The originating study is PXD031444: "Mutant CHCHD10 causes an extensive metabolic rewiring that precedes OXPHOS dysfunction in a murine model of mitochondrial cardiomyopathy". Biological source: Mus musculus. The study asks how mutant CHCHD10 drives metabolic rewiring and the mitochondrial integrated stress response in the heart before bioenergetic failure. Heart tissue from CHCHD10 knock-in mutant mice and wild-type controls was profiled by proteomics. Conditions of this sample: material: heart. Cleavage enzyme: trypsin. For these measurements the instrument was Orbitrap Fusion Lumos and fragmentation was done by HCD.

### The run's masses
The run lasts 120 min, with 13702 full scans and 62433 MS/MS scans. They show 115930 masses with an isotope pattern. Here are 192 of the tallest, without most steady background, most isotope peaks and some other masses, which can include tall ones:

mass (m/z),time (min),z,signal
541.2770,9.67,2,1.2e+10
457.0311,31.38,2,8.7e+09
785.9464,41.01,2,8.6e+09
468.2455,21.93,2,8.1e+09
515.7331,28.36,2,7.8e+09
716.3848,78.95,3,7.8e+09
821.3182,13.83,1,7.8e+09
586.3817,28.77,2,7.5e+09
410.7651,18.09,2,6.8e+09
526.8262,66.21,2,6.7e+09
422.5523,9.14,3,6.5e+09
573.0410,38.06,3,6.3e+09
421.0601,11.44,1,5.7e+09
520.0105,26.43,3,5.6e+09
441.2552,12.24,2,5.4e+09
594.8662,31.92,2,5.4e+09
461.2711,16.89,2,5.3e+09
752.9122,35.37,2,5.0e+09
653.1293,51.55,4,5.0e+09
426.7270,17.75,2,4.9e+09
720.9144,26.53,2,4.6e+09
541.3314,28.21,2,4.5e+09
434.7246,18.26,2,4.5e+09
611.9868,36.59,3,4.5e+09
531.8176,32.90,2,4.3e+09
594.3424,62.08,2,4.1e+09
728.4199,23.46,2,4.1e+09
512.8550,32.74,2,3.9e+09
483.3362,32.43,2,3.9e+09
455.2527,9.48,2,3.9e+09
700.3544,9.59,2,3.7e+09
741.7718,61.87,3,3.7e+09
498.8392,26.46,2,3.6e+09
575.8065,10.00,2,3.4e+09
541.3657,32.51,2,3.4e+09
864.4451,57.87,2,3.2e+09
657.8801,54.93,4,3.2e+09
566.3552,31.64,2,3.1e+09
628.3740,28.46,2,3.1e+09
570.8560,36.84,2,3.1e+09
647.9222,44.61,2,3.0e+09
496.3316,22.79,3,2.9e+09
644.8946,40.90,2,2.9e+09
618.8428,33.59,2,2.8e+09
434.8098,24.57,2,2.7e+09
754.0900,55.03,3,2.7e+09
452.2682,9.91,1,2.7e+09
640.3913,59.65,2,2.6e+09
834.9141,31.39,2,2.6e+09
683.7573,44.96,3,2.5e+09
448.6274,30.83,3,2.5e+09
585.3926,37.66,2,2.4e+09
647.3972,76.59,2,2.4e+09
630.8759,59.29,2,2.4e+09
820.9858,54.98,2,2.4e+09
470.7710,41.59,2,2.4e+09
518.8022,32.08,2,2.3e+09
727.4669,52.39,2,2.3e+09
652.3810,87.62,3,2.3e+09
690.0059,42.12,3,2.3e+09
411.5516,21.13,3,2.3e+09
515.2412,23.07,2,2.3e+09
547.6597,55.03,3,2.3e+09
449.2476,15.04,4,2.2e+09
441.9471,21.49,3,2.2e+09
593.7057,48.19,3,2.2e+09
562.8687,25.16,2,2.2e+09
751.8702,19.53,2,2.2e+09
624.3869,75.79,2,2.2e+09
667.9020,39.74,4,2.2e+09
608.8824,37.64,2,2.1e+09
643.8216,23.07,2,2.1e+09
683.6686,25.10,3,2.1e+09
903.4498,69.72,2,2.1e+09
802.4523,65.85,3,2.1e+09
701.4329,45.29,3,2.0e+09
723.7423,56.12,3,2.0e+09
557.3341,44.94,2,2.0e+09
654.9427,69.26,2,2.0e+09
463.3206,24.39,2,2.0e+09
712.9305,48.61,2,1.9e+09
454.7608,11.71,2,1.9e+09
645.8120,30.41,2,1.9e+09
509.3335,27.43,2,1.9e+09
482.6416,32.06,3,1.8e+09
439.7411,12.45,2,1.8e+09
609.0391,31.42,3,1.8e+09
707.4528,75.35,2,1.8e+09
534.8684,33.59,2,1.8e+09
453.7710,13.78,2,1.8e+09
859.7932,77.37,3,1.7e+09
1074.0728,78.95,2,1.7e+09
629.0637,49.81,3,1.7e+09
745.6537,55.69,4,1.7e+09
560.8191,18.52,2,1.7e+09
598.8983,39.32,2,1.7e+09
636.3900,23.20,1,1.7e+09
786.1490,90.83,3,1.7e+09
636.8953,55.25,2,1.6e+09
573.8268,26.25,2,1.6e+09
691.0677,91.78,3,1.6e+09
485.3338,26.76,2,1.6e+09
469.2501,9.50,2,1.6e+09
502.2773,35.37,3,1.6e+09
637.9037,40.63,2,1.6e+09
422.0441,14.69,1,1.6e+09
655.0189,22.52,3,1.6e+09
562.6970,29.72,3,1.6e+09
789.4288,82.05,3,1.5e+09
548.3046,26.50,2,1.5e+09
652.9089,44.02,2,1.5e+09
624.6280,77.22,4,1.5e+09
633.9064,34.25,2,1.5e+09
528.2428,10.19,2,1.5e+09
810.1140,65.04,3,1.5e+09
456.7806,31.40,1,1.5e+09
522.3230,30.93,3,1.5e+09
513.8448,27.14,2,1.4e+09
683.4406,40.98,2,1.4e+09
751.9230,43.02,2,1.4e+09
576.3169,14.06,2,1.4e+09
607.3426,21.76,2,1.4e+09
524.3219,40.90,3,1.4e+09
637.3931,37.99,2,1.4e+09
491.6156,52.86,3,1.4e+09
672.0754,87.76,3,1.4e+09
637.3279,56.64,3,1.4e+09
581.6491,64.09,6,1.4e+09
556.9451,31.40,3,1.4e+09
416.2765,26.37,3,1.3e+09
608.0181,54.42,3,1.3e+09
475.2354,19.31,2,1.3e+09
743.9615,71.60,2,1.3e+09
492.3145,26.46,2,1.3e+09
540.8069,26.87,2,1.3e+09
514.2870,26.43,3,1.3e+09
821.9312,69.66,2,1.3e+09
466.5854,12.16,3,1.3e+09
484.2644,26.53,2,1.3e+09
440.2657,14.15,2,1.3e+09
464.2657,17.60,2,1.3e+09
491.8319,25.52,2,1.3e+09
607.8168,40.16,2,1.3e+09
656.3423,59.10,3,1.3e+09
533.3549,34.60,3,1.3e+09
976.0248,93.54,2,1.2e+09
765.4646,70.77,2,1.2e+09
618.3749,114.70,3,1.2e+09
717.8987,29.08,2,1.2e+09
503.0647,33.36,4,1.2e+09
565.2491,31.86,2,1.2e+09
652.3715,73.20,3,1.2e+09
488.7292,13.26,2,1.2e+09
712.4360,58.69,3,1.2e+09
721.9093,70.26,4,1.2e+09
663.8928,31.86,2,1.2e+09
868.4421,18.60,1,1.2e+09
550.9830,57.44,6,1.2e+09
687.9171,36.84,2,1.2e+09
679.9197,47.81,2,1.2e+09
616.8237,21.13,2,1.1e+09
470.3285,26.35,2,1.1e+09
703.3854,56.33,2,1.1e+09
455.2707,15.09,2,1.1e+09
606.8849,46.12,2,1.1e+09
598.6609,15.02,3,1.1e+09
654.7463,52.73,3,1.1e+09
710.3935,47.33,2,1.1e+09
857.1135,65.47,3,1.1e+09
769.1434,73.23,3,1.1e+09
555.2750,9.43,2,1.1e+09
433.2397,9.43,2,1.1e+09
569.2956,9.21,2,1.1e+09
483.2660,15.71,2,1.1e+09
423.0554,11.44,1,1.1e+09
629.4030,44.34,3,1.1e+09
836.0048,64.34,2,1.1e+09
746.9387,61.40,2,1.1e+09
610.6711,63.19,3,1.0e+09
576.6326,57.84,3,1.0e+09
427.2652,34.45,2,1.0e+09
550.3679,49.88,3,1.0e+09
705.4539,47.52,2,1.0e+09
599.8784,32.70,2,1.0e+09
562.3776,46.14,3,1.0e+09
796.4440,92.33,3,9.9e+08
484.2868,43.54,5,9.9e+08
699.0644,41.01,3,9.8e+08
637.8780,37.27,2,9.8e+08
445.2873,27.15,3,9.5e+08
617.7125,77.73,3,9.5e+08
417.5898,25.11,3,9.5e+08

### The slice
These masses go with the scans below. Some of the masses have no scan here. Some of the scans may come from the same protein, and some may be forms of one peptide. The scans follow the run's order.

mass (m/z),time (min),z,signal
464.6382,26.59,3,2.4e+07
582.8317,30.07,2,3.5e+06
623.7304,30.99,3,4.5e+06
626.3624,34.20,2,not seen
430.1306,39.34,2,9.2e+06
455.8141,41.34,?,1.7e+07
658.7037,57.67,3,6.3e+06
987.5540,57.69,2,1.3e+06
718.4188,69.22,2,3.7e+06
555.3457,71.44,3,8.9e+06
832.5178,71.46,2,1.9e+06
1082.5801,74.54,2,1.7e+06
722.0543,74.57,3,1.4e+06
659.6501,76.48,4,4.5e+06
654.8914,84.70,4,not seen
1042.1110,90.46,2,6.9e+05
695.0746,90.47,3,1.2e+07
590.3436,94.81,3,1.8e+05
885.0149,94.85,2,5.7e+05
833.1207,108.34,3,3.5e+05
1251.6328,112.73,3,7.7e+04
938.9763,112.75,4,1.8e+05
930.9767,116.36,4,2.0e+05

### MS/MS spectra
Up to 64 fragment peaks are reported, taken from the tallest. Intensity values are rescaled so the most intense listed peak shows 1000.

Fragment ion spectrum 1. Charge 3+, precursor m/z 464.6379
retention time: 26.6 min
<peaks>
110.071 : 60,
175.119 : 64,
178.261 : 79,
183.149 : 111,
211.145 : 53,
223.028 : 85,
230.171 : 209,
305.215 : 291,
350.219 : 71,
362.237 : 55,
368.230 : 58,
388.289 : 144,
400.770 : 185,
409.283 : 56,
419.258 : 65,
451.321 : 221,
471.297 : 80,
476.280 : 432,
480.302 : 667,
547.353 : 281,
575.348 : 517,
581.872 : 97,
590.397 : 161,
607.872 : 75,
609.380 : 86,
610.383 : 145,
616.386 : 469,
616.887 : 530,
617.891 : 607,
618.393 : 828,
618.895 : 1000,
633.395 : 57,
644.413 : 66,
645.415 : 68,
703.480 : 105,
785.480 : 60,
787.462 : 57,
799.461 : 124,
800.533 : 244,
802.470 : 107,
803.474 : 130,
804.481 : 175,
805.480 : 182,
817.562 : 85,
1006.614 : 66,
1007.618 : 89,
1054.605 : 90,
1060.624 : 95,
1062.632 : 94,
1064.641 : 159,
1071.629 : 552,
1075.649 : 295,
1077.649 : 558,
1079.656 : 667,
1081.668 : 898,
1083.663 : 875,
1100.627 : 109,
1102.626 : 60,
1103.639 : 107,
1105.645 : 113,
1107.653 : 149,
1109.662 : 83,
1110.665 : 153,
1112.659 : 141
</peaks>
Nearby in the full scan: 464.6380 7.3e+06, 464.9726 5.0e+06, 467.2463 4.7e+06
Leading candidate: [+304.2071]-GGGVPLRK[+304.2071]
ID confidence: 99%
Protein: [Pyruvate dehydrogenase (acetyl-transferring)] kinase isozyme 2, mitochondrial (Pdk2, Q9JK42) (or a close relative)
Labelled peaks: 305.215 is cleaved tag; 362.237 is b1; 400.770 is y4-NH3 2+; 409.283 is y4 2+; 419.258 is b2; 451.321 is y1; 471.297 is b7 2+; 476.280 is b3; 547.353 is a4; 575.348 is b4; 590.397 is y2-NH3; 703.480 is y3-NH3; 785.480 is b6; 800.533 is y4-NH3; 817.562 is y4

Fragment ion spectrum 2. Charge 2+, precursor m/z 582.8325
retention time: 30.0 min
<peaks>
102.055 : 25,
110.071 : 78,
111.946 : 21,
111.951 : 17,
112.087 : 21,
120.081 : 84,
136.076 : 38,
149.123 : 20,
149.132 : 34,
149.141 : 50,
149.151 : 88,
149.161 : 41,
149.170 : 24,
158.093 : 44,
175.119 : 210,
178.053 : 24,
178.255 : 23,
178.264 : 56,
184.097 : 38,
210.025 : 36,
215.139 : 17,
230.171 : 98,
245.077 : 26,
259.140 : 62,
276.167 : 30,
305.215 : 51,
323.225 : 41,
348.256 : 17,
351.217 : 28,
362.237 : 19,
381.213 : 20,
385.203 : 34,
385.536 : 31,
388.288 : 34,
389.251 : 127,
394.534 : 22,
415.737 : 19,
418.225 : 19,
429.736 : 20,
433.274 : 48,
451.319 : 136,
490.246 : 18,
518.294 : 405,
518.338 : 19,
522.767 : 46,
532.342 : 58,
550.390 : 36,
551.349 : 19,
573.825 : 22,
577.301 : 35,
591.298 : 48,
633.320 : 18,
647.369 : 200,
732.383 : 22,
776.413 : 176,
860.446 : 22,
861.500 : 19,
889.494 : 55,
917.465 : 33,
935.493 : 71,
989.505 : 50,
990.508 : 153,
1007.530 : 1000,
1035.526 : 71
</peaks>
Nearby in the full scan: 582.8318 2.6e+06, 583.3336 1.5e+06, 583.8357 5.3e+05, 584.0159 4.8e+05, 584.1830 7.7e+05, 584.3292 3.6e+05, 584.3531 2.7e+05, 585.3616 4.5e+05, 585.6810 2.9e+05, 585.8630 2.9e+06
Leading candidate: [+304.2071]-GAVDELTR
ID confidence: 99%
Protein: Plasminogen activator inhibitor 1 (Serpine1, P22777)
Labelled peaks: 102.055 is immonium E; 112.087 is immonium R-NH3; 158.093 is y1-NH3; 175.119 is y1; 259.140 is y2-NH3; 276.167 is y2; 305.215 is cleaved tag; 362.237 is b1; 389.251 is y3; 433.274 is b2; 518.294 is y4; 532.342 is b3; 573.825 is precursor-H2O 2+; 633.320 is y5; 647.369 is b4; 732.383 is y6; 776.413 is b5; 861.500 is a6; 889.494 is b6

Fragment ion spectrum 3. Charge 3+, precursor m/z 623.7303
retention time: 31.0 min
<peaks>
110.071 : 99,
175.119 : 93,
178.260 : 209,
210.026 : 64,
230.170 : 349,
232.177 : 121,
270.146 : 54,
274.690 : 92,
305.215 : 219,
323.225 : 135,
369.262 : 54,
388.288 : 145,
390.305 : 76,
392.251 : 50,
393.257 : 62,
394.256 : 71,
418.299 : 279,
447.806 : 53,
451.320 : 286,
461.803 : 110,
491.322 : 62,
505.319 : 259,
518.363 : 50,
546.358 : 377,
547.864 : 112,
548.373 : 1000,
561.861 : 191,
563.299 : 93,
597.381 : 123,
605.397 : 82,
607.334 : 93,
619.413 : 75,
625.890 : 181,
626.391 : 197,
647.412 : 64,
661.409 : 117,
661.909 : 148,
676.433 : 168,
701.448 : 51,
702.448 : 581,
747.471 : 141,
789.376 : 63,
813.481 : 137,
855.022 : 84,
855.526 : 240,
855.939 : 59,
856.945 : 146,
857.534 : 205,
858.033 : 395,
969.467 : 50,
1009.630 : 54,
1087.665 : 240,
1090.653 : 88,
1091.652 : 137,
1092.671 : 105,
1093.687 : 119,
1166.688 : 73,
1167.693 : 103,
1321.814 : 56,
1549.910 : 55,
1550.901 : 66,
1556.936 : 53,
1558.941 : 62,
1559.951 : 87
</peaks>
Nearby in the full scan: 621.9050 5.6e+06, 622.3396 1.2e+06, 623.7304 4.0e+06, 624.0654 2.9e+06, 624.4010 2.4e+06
Leading candidate: [+304.2071]-K[+304.2071]NASLAGAPK[+304.2071]
ID confidence: 99%
Protein: [Pyruvate dehydrogenase (acetyl-transferring)] kinase isozyme 2, mitochondrial (Pdk2, Q9JK42)
Labelled peaks: 274.690 is y2 2+; 305.215 is cleaved tag; 369.262 is b1 2+; 451.320 is y1; 461.803 is b3 2+; 505.319 is b4 2+; 548.373 is y2; 561.861 is b5 2+; 597.381 is b6 2+; 619.413 is y3; 625.890 is b7 2+; 626.391 is b7 2+ isotope; 661.409 is b8 2+; 661.909 is b8 2+ isotope; 676.433 is y4; 747.471 is y5; 1009.630 is b4; 1321.814 is b8

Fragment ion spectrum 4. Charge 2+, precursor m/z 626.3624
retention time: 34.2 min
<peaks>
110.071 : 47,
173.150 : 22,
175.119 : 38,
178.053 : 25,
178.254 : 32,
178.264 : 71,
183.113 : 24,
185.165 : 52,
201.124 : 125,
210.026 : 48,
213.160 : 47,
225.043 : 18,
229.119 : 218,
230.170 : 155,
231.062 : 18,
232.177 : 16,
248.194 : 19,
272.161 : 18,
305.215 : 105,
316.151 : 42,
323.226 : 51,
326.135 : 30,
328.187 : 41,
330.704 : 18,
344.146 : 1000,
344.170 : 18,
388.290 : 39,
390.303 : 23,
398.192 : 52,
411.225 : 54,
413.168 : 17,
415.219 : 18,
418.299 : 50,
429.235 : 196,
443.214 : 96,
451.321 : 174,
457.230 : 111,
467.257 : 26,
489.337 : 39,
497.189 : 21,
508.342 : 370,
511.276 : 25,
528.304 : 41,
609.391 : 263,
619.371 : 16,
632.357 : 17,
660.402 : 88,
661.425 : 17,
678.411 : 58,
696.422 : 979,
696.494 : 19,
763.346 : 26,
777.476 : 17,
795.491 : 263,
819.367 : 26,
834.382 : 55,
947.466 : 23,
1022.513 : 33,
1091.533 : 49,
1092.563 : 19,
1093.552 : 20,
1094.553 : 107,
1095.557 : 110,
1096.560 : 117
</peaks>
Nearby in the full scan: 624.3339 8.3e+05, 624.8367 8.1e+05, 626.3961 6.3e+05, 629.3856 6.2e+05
Leading candidate: LDDLVSTGK[+304.2071]
ID confidence: 99%
Protein: ATP-dependent RNA helicase DDX1 (Ddx1, Q91VR5)
Labelled peaks: 185.165 is internal LV-CO; 201.124 is a2; 213.160 is internal LV; 229.119 is b2; 231.062 is internal DD; 305.215 is cleaved tag; 316.151 is a3; 326.135 is b3-H2O; 328.187 is internal DLV; 344.146 is b3; 415.219 is internal DLVS; 429.235 is a4; 443.214 is internal DDLV; 451.321 is y1; 457.230 is b4; 508.342 is y2; 609.391 is y3; 678.411 is y4-H2O; 696.422 is y4; 777.476 is y5-H2O; 795.491 is y5

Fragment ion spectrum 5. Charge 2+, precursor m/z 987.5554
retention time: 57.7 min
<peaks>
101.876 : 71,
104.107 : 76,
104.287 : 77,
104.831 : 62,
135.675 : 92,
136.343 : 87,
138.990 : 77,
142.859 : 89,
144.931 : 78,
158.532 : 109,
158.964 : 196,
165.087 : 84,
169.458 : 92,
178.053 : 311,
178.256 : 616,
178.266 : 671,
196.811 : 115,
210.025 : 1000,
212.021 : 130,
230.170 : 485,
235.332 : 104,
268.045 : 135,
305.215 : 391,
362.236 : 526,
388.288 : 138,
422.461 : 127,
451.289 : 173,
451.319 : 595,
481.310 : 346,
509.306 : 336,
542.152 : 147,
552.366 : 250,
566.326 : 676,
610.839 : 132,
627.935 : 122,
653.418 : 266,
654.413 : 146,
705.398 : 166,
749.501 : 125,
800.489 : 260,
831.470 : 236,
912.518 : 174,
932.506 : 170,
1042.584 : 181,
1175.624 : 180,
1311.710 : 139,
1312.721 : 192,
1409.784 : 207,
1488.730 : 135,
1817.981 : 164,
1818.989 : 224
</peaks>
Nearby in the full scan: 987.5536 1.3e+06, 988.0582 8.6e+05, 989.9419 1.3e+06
Leading candidate: [+304.2071]-GFGPPATNQFTTK[+304.2071]
ID confidence: 99%
Protein: Receptor-type tyrosine-protein phosphatase mu (Ptprm, P28828)
Labelled peaks: 305.215 is cleaved tag; 362.236 is b1; 451.319 is y1; 481.310 is a2; 509.306 is b2; 552.366 is y2; 566.326 is b3; 653.418 is y3; 800.489 is y4; 831.470 is b6; 932.506 is b7; 1042.584 is y6; 1311.710 is y9; 1312.721 is y9 isotope

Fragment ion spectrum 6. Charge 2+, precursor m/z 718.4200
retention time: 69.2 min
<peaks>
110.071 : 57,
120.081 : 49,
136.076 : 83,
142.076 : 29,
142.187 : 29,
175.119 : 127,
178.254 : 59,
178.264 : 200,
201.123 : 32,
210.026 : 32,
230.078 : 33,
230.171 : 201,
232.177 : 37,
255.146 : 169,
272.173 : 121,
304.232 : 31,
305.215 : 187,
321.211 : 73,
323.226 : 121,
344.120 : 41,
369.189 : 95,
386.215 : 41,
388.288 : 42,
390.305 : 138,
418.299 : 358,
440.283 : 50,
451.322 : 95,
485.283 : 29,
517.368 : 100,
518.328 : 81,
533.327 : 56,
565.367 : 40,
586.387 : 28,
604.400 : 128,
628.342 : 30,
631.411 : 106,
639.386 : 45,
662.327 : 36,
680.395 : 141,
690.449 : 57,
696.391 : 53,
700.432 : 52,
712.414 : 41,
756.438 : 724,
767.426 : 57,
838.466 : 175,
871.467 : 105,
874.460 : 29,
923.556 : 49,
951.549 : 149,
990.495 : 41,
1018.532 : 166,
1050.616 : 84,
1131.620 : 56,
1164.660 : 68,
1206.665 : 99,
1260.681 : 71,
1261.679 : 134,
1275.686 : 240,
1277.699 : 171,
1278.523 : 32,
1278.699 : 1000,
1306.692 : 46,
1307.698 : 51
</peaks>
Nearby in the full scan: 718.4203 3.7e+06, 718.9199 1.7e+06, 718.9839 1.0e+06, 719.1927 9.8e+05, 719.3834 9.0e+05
Leading candidate: [+304.2071]-LFDTGLVNPR
ID confidence: 99%
Protein: Nidogen-1 (Nid1, P10493)
Labelled peaks: 120.081 is immonium F; 175.119 is y1; 255.146 is y2-NH3; 272.173 is y2; 305.215 is cleaved tag; 369.189 is y3-NH3; 386.215 is y3; 390.305 is a1; 418.299 is b1; 485.283 is y4; 565.367 is b2; 680.395 is b3; 756.438 is y7; 838.466 is b5; 871.467 is y8; 923.556 is a6; 951.549 is b6; 1018.532 is y9; 1050.616 is b7; 1164.660 is b8

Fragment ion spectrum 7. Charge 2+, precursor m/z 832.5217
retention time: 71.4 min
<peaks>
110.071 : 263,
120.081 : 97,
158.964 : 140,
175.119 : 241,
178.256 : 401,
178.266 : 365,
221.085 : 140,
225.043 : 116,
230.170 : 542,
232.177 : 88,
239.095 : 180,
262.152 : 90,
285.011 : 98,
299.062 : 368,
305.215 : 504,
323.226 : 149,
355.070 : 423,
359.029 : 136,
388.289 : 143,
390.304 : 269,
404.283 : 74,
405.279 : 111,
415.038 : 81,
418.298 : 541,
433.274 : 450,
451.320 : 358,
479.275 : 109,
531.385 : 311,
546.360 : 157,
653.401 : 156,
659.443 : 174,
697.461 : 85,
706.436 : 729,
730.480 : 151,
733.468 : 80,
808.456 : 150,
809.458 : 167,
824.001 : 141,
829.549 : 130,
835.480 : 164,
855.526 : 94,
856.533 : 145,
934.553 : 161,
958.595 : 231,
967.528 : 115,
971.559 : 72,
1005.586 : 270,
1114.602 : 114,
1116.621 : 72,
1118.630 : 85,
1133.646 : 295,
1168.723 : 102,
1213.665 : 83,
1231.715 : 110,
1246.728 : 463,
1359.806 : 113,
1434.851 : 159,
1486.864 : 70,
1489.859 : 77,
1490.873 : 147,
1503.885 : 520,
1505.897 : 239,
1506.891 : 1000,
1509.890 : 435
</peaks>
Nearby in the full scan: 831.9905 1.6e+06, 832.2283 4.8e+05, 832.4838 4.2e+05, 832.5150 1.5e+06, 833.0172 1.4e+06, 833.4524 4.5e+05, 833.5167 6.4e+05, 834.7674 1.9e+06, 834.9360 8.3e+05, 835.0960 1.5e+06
Leading candidate: [+304.2071]-LLQAVEPIHLAR
ID confidence: 90%
Protein: 26S proteasome non-ATPase regulatory subunit 5 (Psmd5, Q8BJY1)
Labelled peaks: 110.071 is immonium H; 175.119 is y1; 305.215 is cleaved tag; 390.304 is a1; 418.298 is b1; 479.275 is y4-NH3; 531.385 is b2; 653.401 is b9 2+; 659.443 is b3; 706.436 is y6; 730.480 is b4; 824.001 is precursor-NH3 2+; 829.549 is b5; 835.480 is y7; 934.553 is y8; 958.595 is b6; 1005.586 is y9; 1116.621 is y10-NH3; 1133.646 is y10; 1168.723 is b8; 1246.728 is y11

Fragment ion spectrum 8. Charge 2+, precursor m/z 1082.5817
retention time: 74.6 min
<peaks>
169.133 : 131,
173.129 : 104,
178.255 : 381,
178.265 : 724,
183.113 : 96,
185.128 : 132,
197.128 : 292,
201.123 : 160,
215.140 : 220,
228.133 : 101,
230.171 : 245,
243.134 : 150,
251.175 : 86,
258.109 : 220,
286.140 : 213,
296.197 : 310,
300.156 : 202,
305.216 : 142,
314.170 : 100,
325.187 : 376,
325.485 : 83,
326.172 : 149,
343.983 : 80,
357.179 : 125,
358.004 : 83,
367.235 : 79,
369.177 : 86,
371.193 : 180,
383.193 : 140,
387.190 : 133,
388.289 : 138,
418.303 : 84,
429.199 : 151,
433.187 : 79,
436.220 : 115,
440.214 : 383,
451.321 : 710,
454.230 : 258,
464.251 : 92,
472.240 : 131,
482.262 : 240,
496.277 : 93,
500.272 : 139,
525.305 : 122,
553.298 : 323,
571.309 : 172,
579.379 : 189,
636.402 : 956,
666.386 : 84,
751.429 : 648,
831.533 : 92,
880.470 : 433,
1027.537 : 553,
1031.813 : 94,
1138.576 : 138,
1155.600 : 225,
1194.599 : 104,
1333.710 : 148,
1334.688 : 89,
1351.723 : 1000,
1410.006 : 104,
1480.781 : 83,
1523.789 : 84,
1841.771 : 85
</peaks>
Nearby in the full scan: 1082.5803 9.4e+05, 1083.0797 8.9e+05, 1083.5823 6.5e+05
Leading candidate: LTVADALEPVQFEDGQK[+304.2071]
ID confidence: 99%
Protein: cAMP-dependent protein kinase type I-alpha regulatory subunit (Prkar1a, Q9DBC7)
Labelled peaks: 173.129 is internal TV-CO; 183.113 is internal TV-H2O; 185.128 is internal AL; 197.128 is b2-H2O; 201.123 is internal TV; 215.140 is b2; 228.133 is internal VQ; 243.134 is internal LE; 258.109 is internal ADA; 286.140 is internal VAD; 296.197 is b3-H2O; 300.156 is internal DAL; 305.216 is cleaved tag; 314.170 is internal ALE; 325.187 is internal PVQ; 326.172 is internal EPV; 357.179 is internal VADA; 367.235 is b4-H2O; 371.193 is internal ADAL; 387.190 is internal TVAD; 429.199 is internal DALE; 451.321 is y1; 454.230 is internal EPVQ; 482.262 is b5-H2O; 500.272 is b5; 553.298 is b6-H2O; 571.309 is b6; 579.379 is y2; 636.402 is y3; 666.386 is b7-H2O; 751.429 is y4; 880.470 is y5; 1027.537 is y6; 1138.576 is y7-NH3; 1155.600 is y7; 1333.710 is y9-H2O; 1334.688 is y9-NH3; 1351.723 is y9

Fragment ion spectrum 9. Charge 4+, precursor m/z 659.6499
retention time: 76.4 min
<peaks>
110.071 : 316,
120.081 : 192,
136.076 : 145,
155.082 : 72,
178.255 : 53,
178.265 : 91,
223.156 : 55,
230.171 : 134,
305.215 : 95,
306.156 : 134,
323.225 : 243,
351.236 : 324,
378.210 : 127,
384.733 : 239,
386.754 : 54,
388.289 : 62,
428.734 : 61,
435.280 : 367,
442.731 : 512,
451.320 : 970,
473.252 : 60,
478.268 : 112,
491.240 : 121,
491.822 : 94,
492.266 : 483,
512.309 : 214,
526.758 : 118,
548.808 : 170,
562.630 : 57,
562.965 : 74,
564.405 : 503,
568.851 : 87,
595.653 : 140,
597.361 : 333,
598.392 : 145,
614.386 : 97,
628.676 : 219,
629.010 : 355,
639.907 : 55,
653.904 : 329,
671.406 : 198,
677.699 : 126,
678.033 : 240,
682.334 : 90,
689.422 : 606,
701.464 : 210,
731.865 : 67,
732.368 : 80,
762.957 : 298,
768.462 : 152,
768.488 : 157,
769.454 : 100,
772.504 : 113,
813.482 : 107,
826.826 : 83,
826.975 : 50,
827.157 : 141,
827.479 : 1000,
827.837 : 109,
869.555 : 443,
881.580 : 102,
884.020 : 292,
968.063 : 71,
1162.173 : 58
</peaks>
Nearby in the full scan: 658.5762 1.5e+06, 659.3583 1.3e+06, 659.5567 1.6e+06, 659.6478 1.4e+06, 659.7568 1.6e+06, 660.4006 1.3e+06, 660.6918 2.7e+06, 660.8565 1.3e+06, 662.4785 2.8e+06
Leading candidate: [+304.2071]-NGK[+304.2071]DLGLAFEIPAHIK[+304.2071]
ID confidence: 99%
Protein: ATP-dependent RNA helicase DDX1 (Ddx1, Q91VR5)
Labelled peaks: 110.071 is immonium H; 120.081 is immonium F; 305.215 is cleaved tag; 306.156 is internal PAH; 351.236 is y3 2+; 386.754 is y4 2+; 435.280 is y5 2+; 451.320 is y1; 491.822 is y6 2+; 512.309 is b4 2+; 564.405 is y2; 568.851 is b5 2+; 597.361 is b6 2+; 653.904 is b7 2+; 689.422 is b8 2+; 701.464 is y3; 762.957 is b9 2+; 772.504 is y4; 827.479 is b10 2+; 869.555 is y5; 884.020 is b11 2+; 968.063 is b13 2+

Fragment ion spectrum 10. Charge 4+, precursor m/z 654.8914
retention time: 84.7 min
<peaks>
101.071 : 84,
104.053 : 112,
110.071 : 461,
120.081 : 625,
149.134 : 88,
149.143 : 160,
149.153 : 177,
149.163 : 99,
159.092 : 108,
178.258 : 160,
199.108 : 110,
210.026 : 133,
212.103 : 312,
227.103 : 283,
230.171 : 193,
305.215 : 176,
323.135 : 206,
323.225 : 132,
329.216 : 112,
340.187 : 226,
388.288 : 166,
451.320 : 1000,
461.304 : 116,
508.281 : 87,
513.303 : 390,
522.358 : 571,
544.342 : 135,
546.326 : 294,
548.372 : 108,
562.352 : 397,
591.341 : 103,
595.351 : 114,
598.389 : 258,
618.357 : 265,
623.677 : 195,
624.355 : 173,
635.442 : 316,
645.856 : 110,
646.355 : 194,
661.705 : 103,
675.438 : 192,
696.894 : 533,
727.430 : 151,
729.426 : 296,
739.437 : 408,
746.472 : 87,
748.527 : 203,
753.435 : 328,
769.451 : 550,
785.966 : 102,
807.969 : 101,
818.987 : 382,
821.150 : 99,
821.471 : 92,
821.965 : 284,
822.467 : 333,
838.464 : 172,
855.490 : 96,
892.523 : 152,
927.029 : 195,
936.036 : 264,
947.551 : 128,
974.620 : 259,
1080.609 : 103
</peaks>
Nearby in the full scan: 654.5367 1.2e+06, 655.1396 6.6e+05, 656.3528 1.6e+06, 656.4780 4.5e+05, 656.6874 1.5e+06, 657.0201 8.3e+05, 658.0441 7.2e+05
Leading candidate: no reliable match

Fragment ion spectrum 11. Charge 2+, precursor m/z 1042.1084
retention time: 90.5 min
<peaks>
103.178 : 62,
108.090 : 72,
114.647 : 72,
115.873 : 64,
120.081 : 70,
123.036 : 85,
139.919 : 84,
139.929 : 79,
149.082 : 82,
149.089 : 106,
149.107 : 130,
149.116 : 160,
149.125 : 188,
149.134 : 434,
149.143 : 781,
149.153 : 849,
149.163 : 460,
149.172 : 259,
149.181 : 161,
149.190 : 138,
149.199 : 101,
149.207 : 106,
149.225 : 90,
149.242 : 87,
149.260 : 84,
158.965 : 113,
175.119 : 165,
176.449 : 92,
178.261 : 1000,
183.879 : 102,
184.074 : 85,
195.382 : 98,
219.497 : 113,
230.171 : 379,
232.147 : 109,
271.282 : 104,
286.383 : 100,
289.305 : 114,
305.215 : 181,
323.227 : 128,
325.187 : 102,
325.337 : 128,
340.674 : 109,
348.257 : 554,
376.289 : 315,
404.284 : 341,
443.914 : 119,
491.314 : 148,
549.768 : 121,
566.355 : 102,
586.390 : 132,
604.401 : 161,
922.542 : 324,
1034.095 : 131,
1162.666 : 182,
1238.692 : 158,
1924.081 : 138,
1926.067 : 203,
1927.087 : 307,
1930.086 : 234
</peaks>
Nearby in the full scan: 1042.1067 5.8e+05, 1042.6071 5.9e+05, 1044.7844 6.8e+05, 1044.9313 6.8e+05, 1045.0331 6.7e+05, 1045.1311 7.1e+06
Leading candidate: [+304.2071]-VSILESLDK[+304.2071]WER
ID confidence: 90%
Protein: cAMP-dependent protein kinase type I-alpha regulatory subunit (Prkar1a, Q9DBC7)
Labelled peaks: 175.119 is y1; 305.215 is cleaved tag; 376.289 is a1; 404.284 is b1; 491.314 is b2; 586.390 is b3-H2O; 604.401 is b3; 922.542 is y4

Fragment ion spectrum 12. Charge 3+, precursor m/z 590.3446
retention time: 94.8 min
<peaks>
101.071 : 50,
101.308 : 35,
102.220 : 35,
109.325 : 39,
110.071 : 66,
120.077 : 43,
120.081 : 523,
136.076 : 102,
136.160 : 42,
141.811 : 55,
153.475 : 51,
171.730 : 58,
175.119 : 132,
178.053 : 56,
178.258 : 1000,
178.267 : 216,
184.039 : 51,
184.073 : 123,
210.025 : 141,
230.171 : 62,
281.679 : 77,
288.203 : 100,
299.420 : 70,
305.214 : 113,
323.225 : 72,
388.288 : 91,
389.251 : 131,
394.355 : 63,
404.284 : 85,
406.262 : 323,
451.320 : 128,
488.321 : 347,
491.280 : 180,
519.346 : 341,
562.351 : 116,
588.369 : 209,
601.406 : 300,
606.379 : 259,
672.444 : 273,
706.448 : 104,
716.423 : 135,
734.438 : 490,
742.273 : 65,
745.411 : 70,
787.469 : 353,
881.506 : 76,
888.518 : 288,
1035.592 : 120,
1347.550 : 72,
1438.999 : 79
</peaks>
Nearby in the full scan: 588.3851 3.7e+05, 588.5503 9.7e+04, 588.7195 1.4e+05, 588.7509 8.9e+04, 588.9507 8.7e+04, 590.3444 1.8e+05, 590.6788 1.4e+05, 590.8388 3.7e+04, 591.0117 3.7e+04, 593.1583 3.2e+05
Leading candidate: [+304.2071]-TLSQFTDALVTIR
ID confidence: 99%
Protein: [Pyruvate dehydrogenase (acetyl-transferring)] kinase isozyme 2, mitochondrial (Pdk2, Q9JK42)
Labelled peaks: 101.071 is immonium Q; 120.081 is immonium F; 175.119 is y1; 288.203 is y2; 305.214 is cleaved tag; 389.251 is y3; 406.262 is b1; 488.321 is y4; 519.346 is b2; 588.369 is b3-H2O; 601.406 is y5; 606.379 is b3; 672.444 is y6; 706.448 is a4; 716.423 is b4-H2O; 734.438 is b4; 787.469 is y7; 881.506 is b5; 888.518 is y8; 1035.592 is y9

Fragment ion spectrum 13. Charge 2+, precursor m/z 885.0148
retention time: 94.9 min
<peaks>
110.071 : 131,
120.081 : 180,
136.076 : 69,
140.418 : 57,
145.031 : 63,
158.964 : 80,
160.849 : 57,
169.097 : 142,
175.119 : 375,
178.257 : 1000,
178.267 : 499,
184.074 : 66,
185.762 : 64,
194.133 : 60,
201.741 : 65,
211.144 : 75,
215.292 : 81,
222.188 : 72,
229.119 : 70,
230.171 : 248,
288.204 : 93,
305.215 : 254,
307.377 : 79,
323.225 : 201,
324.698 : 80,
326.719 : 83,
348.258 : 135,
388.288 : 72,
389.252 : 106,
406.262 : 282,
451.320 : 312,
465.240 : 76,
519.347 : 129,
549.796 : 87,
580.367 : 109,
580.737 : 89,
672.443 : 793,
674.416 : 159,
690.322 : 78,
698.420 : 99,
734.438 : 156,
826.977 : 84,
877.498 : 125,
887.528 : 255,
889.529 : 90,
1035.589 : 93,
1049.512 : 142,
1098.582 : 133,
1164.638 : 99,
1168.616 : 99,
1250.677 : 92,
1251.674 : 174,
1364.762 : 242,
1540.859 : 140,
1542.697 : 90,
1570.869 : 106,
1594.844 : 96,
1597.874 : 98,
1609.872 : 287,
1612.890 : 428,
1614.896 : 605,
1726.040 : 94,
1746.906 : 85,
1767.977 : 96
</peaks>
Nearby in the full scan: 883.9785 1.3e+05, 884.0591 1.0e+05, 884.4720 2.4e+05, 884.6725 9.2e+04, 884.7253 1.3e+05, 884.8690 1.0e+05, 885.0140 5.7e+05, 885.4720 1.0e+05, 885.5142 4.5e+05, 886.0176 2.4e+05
The same neutral mass as scan 12, in a different charge state and at about the same time. Recurring here: that scan's b1, b2, b4, y1, y2, y3, y6 and y9.
Leading candidate: [+304.2071]-TLSQFTDALVTIR
ID confidence: 99%
Protein: [Pyruvate dehydrogenase (acetyl-transferring)] kinase isozyme 2, mitochondrial (Pdk2, Q9JK42)
Labelled peaks: 120.081 is immonium F; 175.119 is y1; 288.204 is y2; 305.215 is cleaved tag; 389.252 is y3; 406.262 is b1; 519.347 is b2; 672.443 is y6; 734.438 is b4; 1035.589 is y9; 1168.616 is b8; 1250.677 is y11

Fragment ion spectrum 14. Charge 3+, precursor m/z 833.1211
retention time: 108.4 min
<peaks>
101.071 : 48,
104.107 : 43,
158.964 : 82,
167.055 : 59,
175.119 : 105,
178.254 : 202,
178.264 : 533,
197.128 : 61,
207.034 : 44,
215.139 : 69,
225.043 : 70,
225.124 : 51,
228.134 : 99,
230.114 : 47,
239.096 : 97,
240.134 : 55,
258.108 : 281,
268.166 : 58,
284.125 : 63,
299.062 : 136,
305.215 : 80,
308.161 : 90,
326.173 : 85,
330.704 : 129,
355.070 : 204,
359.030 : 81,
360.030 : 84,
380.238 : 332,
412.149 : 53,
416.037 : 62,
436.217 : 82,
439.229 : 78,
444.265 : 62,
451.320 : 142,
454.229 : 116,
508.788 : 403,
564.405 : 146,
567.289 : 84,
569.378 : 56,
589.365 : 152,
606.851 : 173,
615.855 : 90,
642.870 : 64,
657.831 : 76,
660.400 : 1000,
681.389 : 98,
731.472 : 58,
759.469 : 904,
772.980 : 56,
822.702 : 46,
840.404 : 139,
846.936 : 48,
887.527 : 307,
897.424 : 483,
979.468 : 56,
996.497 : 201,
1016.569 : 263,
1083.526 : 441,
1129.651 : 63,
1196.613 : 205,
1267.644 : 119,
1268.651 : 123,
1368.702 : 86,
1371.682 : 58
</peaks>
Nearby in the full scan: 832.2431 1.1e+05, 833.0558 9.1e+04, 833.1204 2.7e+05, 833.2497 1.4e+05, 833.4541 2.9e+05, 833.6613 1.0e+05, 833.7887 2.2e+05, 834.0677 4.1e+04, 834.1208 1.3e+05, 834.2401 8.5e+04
Leading candidate: [+304.2071]-GLGGAVQELTALSVGC[+57.0215]IQTYR
ID confidence: 99%
Protein: BLOC-1-related complex subunit 6 (Borcs6, Q9D6W8)
Labelled peaks: 101.071 is immonium Q; 175.119 is y1; 197.128 is internal LT-H2O; 215.139 is internal LT; 228.134 is internal VQ; 230.114 is internal QT; 258.108 is internal QE; 305.215 is cleaved tag; 439.229 is y3; 567.289 is y4; 589.365 is b4; 660.400 is b5; 731.472 is a6; 759.469 is b6; 840.404 is y6; 887.527 is b7; 897.424 is y7; 979.468 is y8-NH3; 996.497 is y8; 1016.569 is b8; 1083.526 is y9; 1129.651 is b9; 1196.613 is y10; 1267.644 is y11; 1268.651 is y11 isotope; 1368.702 is y12

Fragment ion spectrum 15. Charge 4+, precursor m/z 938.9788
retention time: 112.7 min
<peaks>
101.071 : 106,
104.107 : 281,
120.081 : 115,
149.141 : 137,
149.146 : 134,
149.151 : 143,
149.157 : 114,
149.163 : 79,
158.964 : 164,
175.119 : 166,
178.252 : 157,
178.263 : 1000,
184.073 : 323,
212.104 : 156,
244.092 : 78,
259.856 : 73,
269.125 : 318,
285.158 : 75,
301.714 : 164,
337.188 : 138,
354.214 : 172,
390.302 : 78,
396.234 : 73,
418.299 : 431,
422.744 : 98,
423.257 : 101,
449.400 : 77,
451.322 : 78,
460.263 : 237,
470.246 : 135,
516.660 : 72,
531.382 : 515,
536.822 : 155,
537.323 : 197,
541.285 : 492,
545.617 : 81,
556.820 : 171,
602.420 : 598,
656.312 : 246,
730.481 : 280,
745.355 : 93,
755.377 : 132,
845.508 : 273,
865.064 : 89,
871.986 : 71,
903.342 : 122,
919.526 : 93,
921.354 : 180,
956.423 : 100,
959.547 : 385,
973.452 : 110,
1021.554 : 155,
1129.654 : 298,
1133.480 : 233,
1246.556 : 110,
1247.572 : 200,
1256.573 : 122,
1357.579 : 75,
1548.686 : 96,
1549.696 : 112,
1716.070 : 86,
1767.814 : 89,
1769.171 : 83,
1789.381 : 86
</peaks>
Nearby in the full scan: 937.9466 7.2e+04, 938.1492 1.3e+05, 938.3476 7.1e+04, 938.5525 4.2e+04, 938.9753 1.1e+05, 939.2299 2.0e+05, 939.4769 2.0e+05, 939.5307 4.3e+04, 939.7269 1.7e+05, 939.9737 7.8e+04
Leading candidate: [+304.2071]-ILAQDNLGLPNGLTFDAFSSQLC[+57.0215]W[+31.9898]VDAGTHR
ID confidence: 90%
Protein: Nidogen-1 (Nid1, P10493)
Labelled peaks: 101.071 is immonium Q; 120.081 is immonium F; 175.119 is y1; 212.104 is internal PN; 244.092 is internal QD; 269.125 is internal PNG; 285.158 is internal NLG; 390.302 is a1; 418.299 is b1; 470.246 is y4; 531.382 is b2; 541.285 is y5; 602.420 is b3; 656.312 is y6; 730.481 is b4; 755.377 is y7; 845.508 is b5; 956.423 is y8-NH3; 959.547 is b6; 973.452 is y8; 1129.654 is b8; 1133.480 is y9; 1246.556 is y10; 1548.686 is y13; 1549.696 is y13 isotope

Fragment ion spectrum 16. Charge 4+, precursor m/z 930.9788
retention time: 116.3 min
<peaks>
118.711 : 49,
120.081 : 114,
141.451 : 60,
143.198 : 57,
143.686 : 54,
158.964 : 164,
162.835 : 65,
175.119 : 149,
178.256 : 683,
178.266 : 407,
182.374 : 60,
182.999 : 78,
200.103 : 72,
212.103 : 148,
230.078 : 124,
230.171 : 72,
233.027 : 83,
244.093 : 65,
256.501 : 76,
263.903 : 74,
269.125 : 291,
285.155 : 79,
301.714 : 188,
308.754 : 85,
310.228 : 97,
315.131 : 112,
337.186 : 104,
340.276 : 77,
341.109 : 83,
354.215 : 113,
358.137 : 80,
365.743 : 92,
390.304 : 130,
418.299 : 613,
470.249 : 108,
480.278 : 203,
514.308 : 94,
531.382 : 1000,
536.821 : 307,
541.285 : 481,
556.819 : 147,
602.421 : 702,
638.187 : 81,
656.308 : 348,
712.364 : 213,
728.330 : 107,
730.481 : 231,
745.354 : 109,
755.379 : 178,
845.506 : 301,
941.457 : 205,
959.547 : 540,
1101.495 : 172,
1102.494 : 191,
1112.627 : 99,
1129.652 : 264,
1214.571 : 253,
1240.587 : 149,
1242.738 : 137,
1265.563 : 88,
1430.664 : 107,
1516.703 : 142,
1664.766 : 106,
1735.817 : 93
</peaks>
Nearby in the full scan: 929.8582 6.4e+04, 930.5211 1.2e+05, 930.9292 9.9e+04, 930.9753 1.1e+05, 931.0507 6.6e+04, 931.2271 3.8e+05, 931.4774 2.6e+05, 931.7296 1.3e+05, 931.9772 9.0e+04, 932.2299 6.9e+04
Compared with scan 15, this peptide measures about 32.00 Da lighter. Recurring here: that scan's b5, b6, b8, y1, y4, y5, y6 and y7. Moved by the same mass: scan 15's y8 to 941.457, y9 to 1101.495, y10 to 1214.571, y13 to 1516.703.
Leading candidate: [+304.2071]-ILAQDNLGLPNGLTFDAFSSQLC[+57.0215]WVDAGTHR
ID confidence: 99%
Protein: Nidogen-1 (Nid1, P10493)
Labelled peaks: 120.081 is immonium F; 175.119 is y1; 200.103 is internal AQ; 212.103 is internal PN; 230.078 is internal DN; 244.093 is internal QD; 269.125 is internal PNG; 285.155 is internal NLG; 315.131 is internal AQD; 358.137 is internal QDN; 390.304 is a1; 418.299 is b1; 470.249 is y4; 531.382 is b2; 541.285 is y5; 602.421 is b3; 656.308 is y6; 730.481 is b4; 755.379 is y7; 845.506 is b5; 941.457 is y8; 959.547 is b6; 1101.495 is y9; 1102.494 is y9 isotope; 1112.627 is b8-NH3; 1129.652 is b8; 1214.571 is y10; 1242.738 is b9; 1516.703 is y13

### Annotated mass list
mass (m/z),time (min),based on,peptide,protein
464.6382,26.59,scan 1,[+304.2071]-GGGVPLRK[+304.2071],Pdk2 (or a close relative)
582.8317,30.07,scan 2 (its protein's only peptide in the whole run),[+304.2071]-GAVDELTR,Serpine1 (rests on one peptide)
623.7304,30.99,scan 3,[+304.2071]-K[+304.2071]NASLAGAPK[+304.2071],Pdk2
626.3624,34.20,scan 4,LDDLVSTGK[+304.2071],Ddx1
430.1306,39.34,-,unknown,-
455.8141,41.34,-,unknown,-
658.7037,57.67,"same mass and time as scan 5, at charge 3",[+304.2071]-GFGPPATNQFTTK[+304.2071],Ptprm
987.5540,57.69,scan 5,[+304.2071]-GFGPPATNQFTTK[+304.2071],Ptprm
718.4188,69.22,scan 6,[+304.2071]-LFDTGLVNPR,Nid1
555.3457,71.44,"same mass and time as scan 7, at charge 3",[+304.2071]-LLQAVEPIHLAR,Psmd5
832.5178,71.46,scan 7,[+304.2071]-LLQAVEPIHLAR,Psmd5
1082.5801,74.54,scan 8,LTVADALEPVQFEDGQK[+304.2071],Prkar1a
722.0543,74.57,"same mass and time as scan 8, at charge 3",LTVADALEPVQFEDGQK[+304.2071],Prkar1a
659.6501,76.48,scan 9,[+304.2071]-NGK[+304.2071]DLGLAFEIPAHIK[+304.2071],Ddx1
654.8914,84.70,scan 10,unknown,-
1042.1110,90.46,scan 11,[+304.2071]-VSILESLDK[+304.2071]WER,Prkar1a
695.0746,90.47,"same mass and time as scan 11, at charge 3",[+304.2071]-VSILESLDK[+304.2071]WER,Prkar1a
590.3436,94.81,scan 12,[+304.2071]-TLSQFTDALVTIR,Pdk2
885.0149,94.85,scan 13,[+304.2071]-TLSQFTDALVTIR,Pdk2
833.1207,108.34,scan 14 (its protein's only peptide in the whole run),[+304.2071]-GLGGAVQELTALSVGC[+57.0215]IQTYR,Borcs6 (rests on one peptide)
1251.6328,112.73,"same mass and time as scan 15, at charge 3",[+304.2071]-ILAQDNLGLPNGLTFDAFSSQLC[+57.0215]W[+31.9898]VDAGTHR,Nid1
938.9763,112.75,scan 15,[+304.2071]-ILAQDNLGLPNGLTFDAFSSQLC[+57.0215]W[+31.9898]VDAGTHR,Nid1
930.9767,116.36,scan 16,[+304.2071]-ILAQDNLGLPNGLTFDAFSSQLC[+57.0215]WVDAGTHR,Nid1

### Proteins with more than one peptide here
- Scans 1, 3, 12 and 13: 3 peptides of [Pyruvate dehydrogenase (acetyl-transferring)] kinase isozyme 2, mitochondrial (Pdk2, Q9JK42). These scans cover residues 9-18, 108-120 and 292-299 of its 407 residues. 1 of the peptides could also come from a close relative.
- Scans 4 and 9: 2 peptides of ATP-dependent RNA helicase DDX1 (Ddx1, Q91VR5). These scans cover residues 208-223 and 350-358 of its 740 residues.
- Scans 6, 15 and 16: 2 peptides of Nidogen-1 (Nid1, P10493). These scans cover residues 1056-1065 and 1100-1130 of its 1245 residues.
- Scans 8 and 11: 2 peptides of cAMP-dependent protein kinase type I-alpha regulatory subunit (Prkar1a, Q9DBC7). These scans cover residues 253-281 of its 381 residues.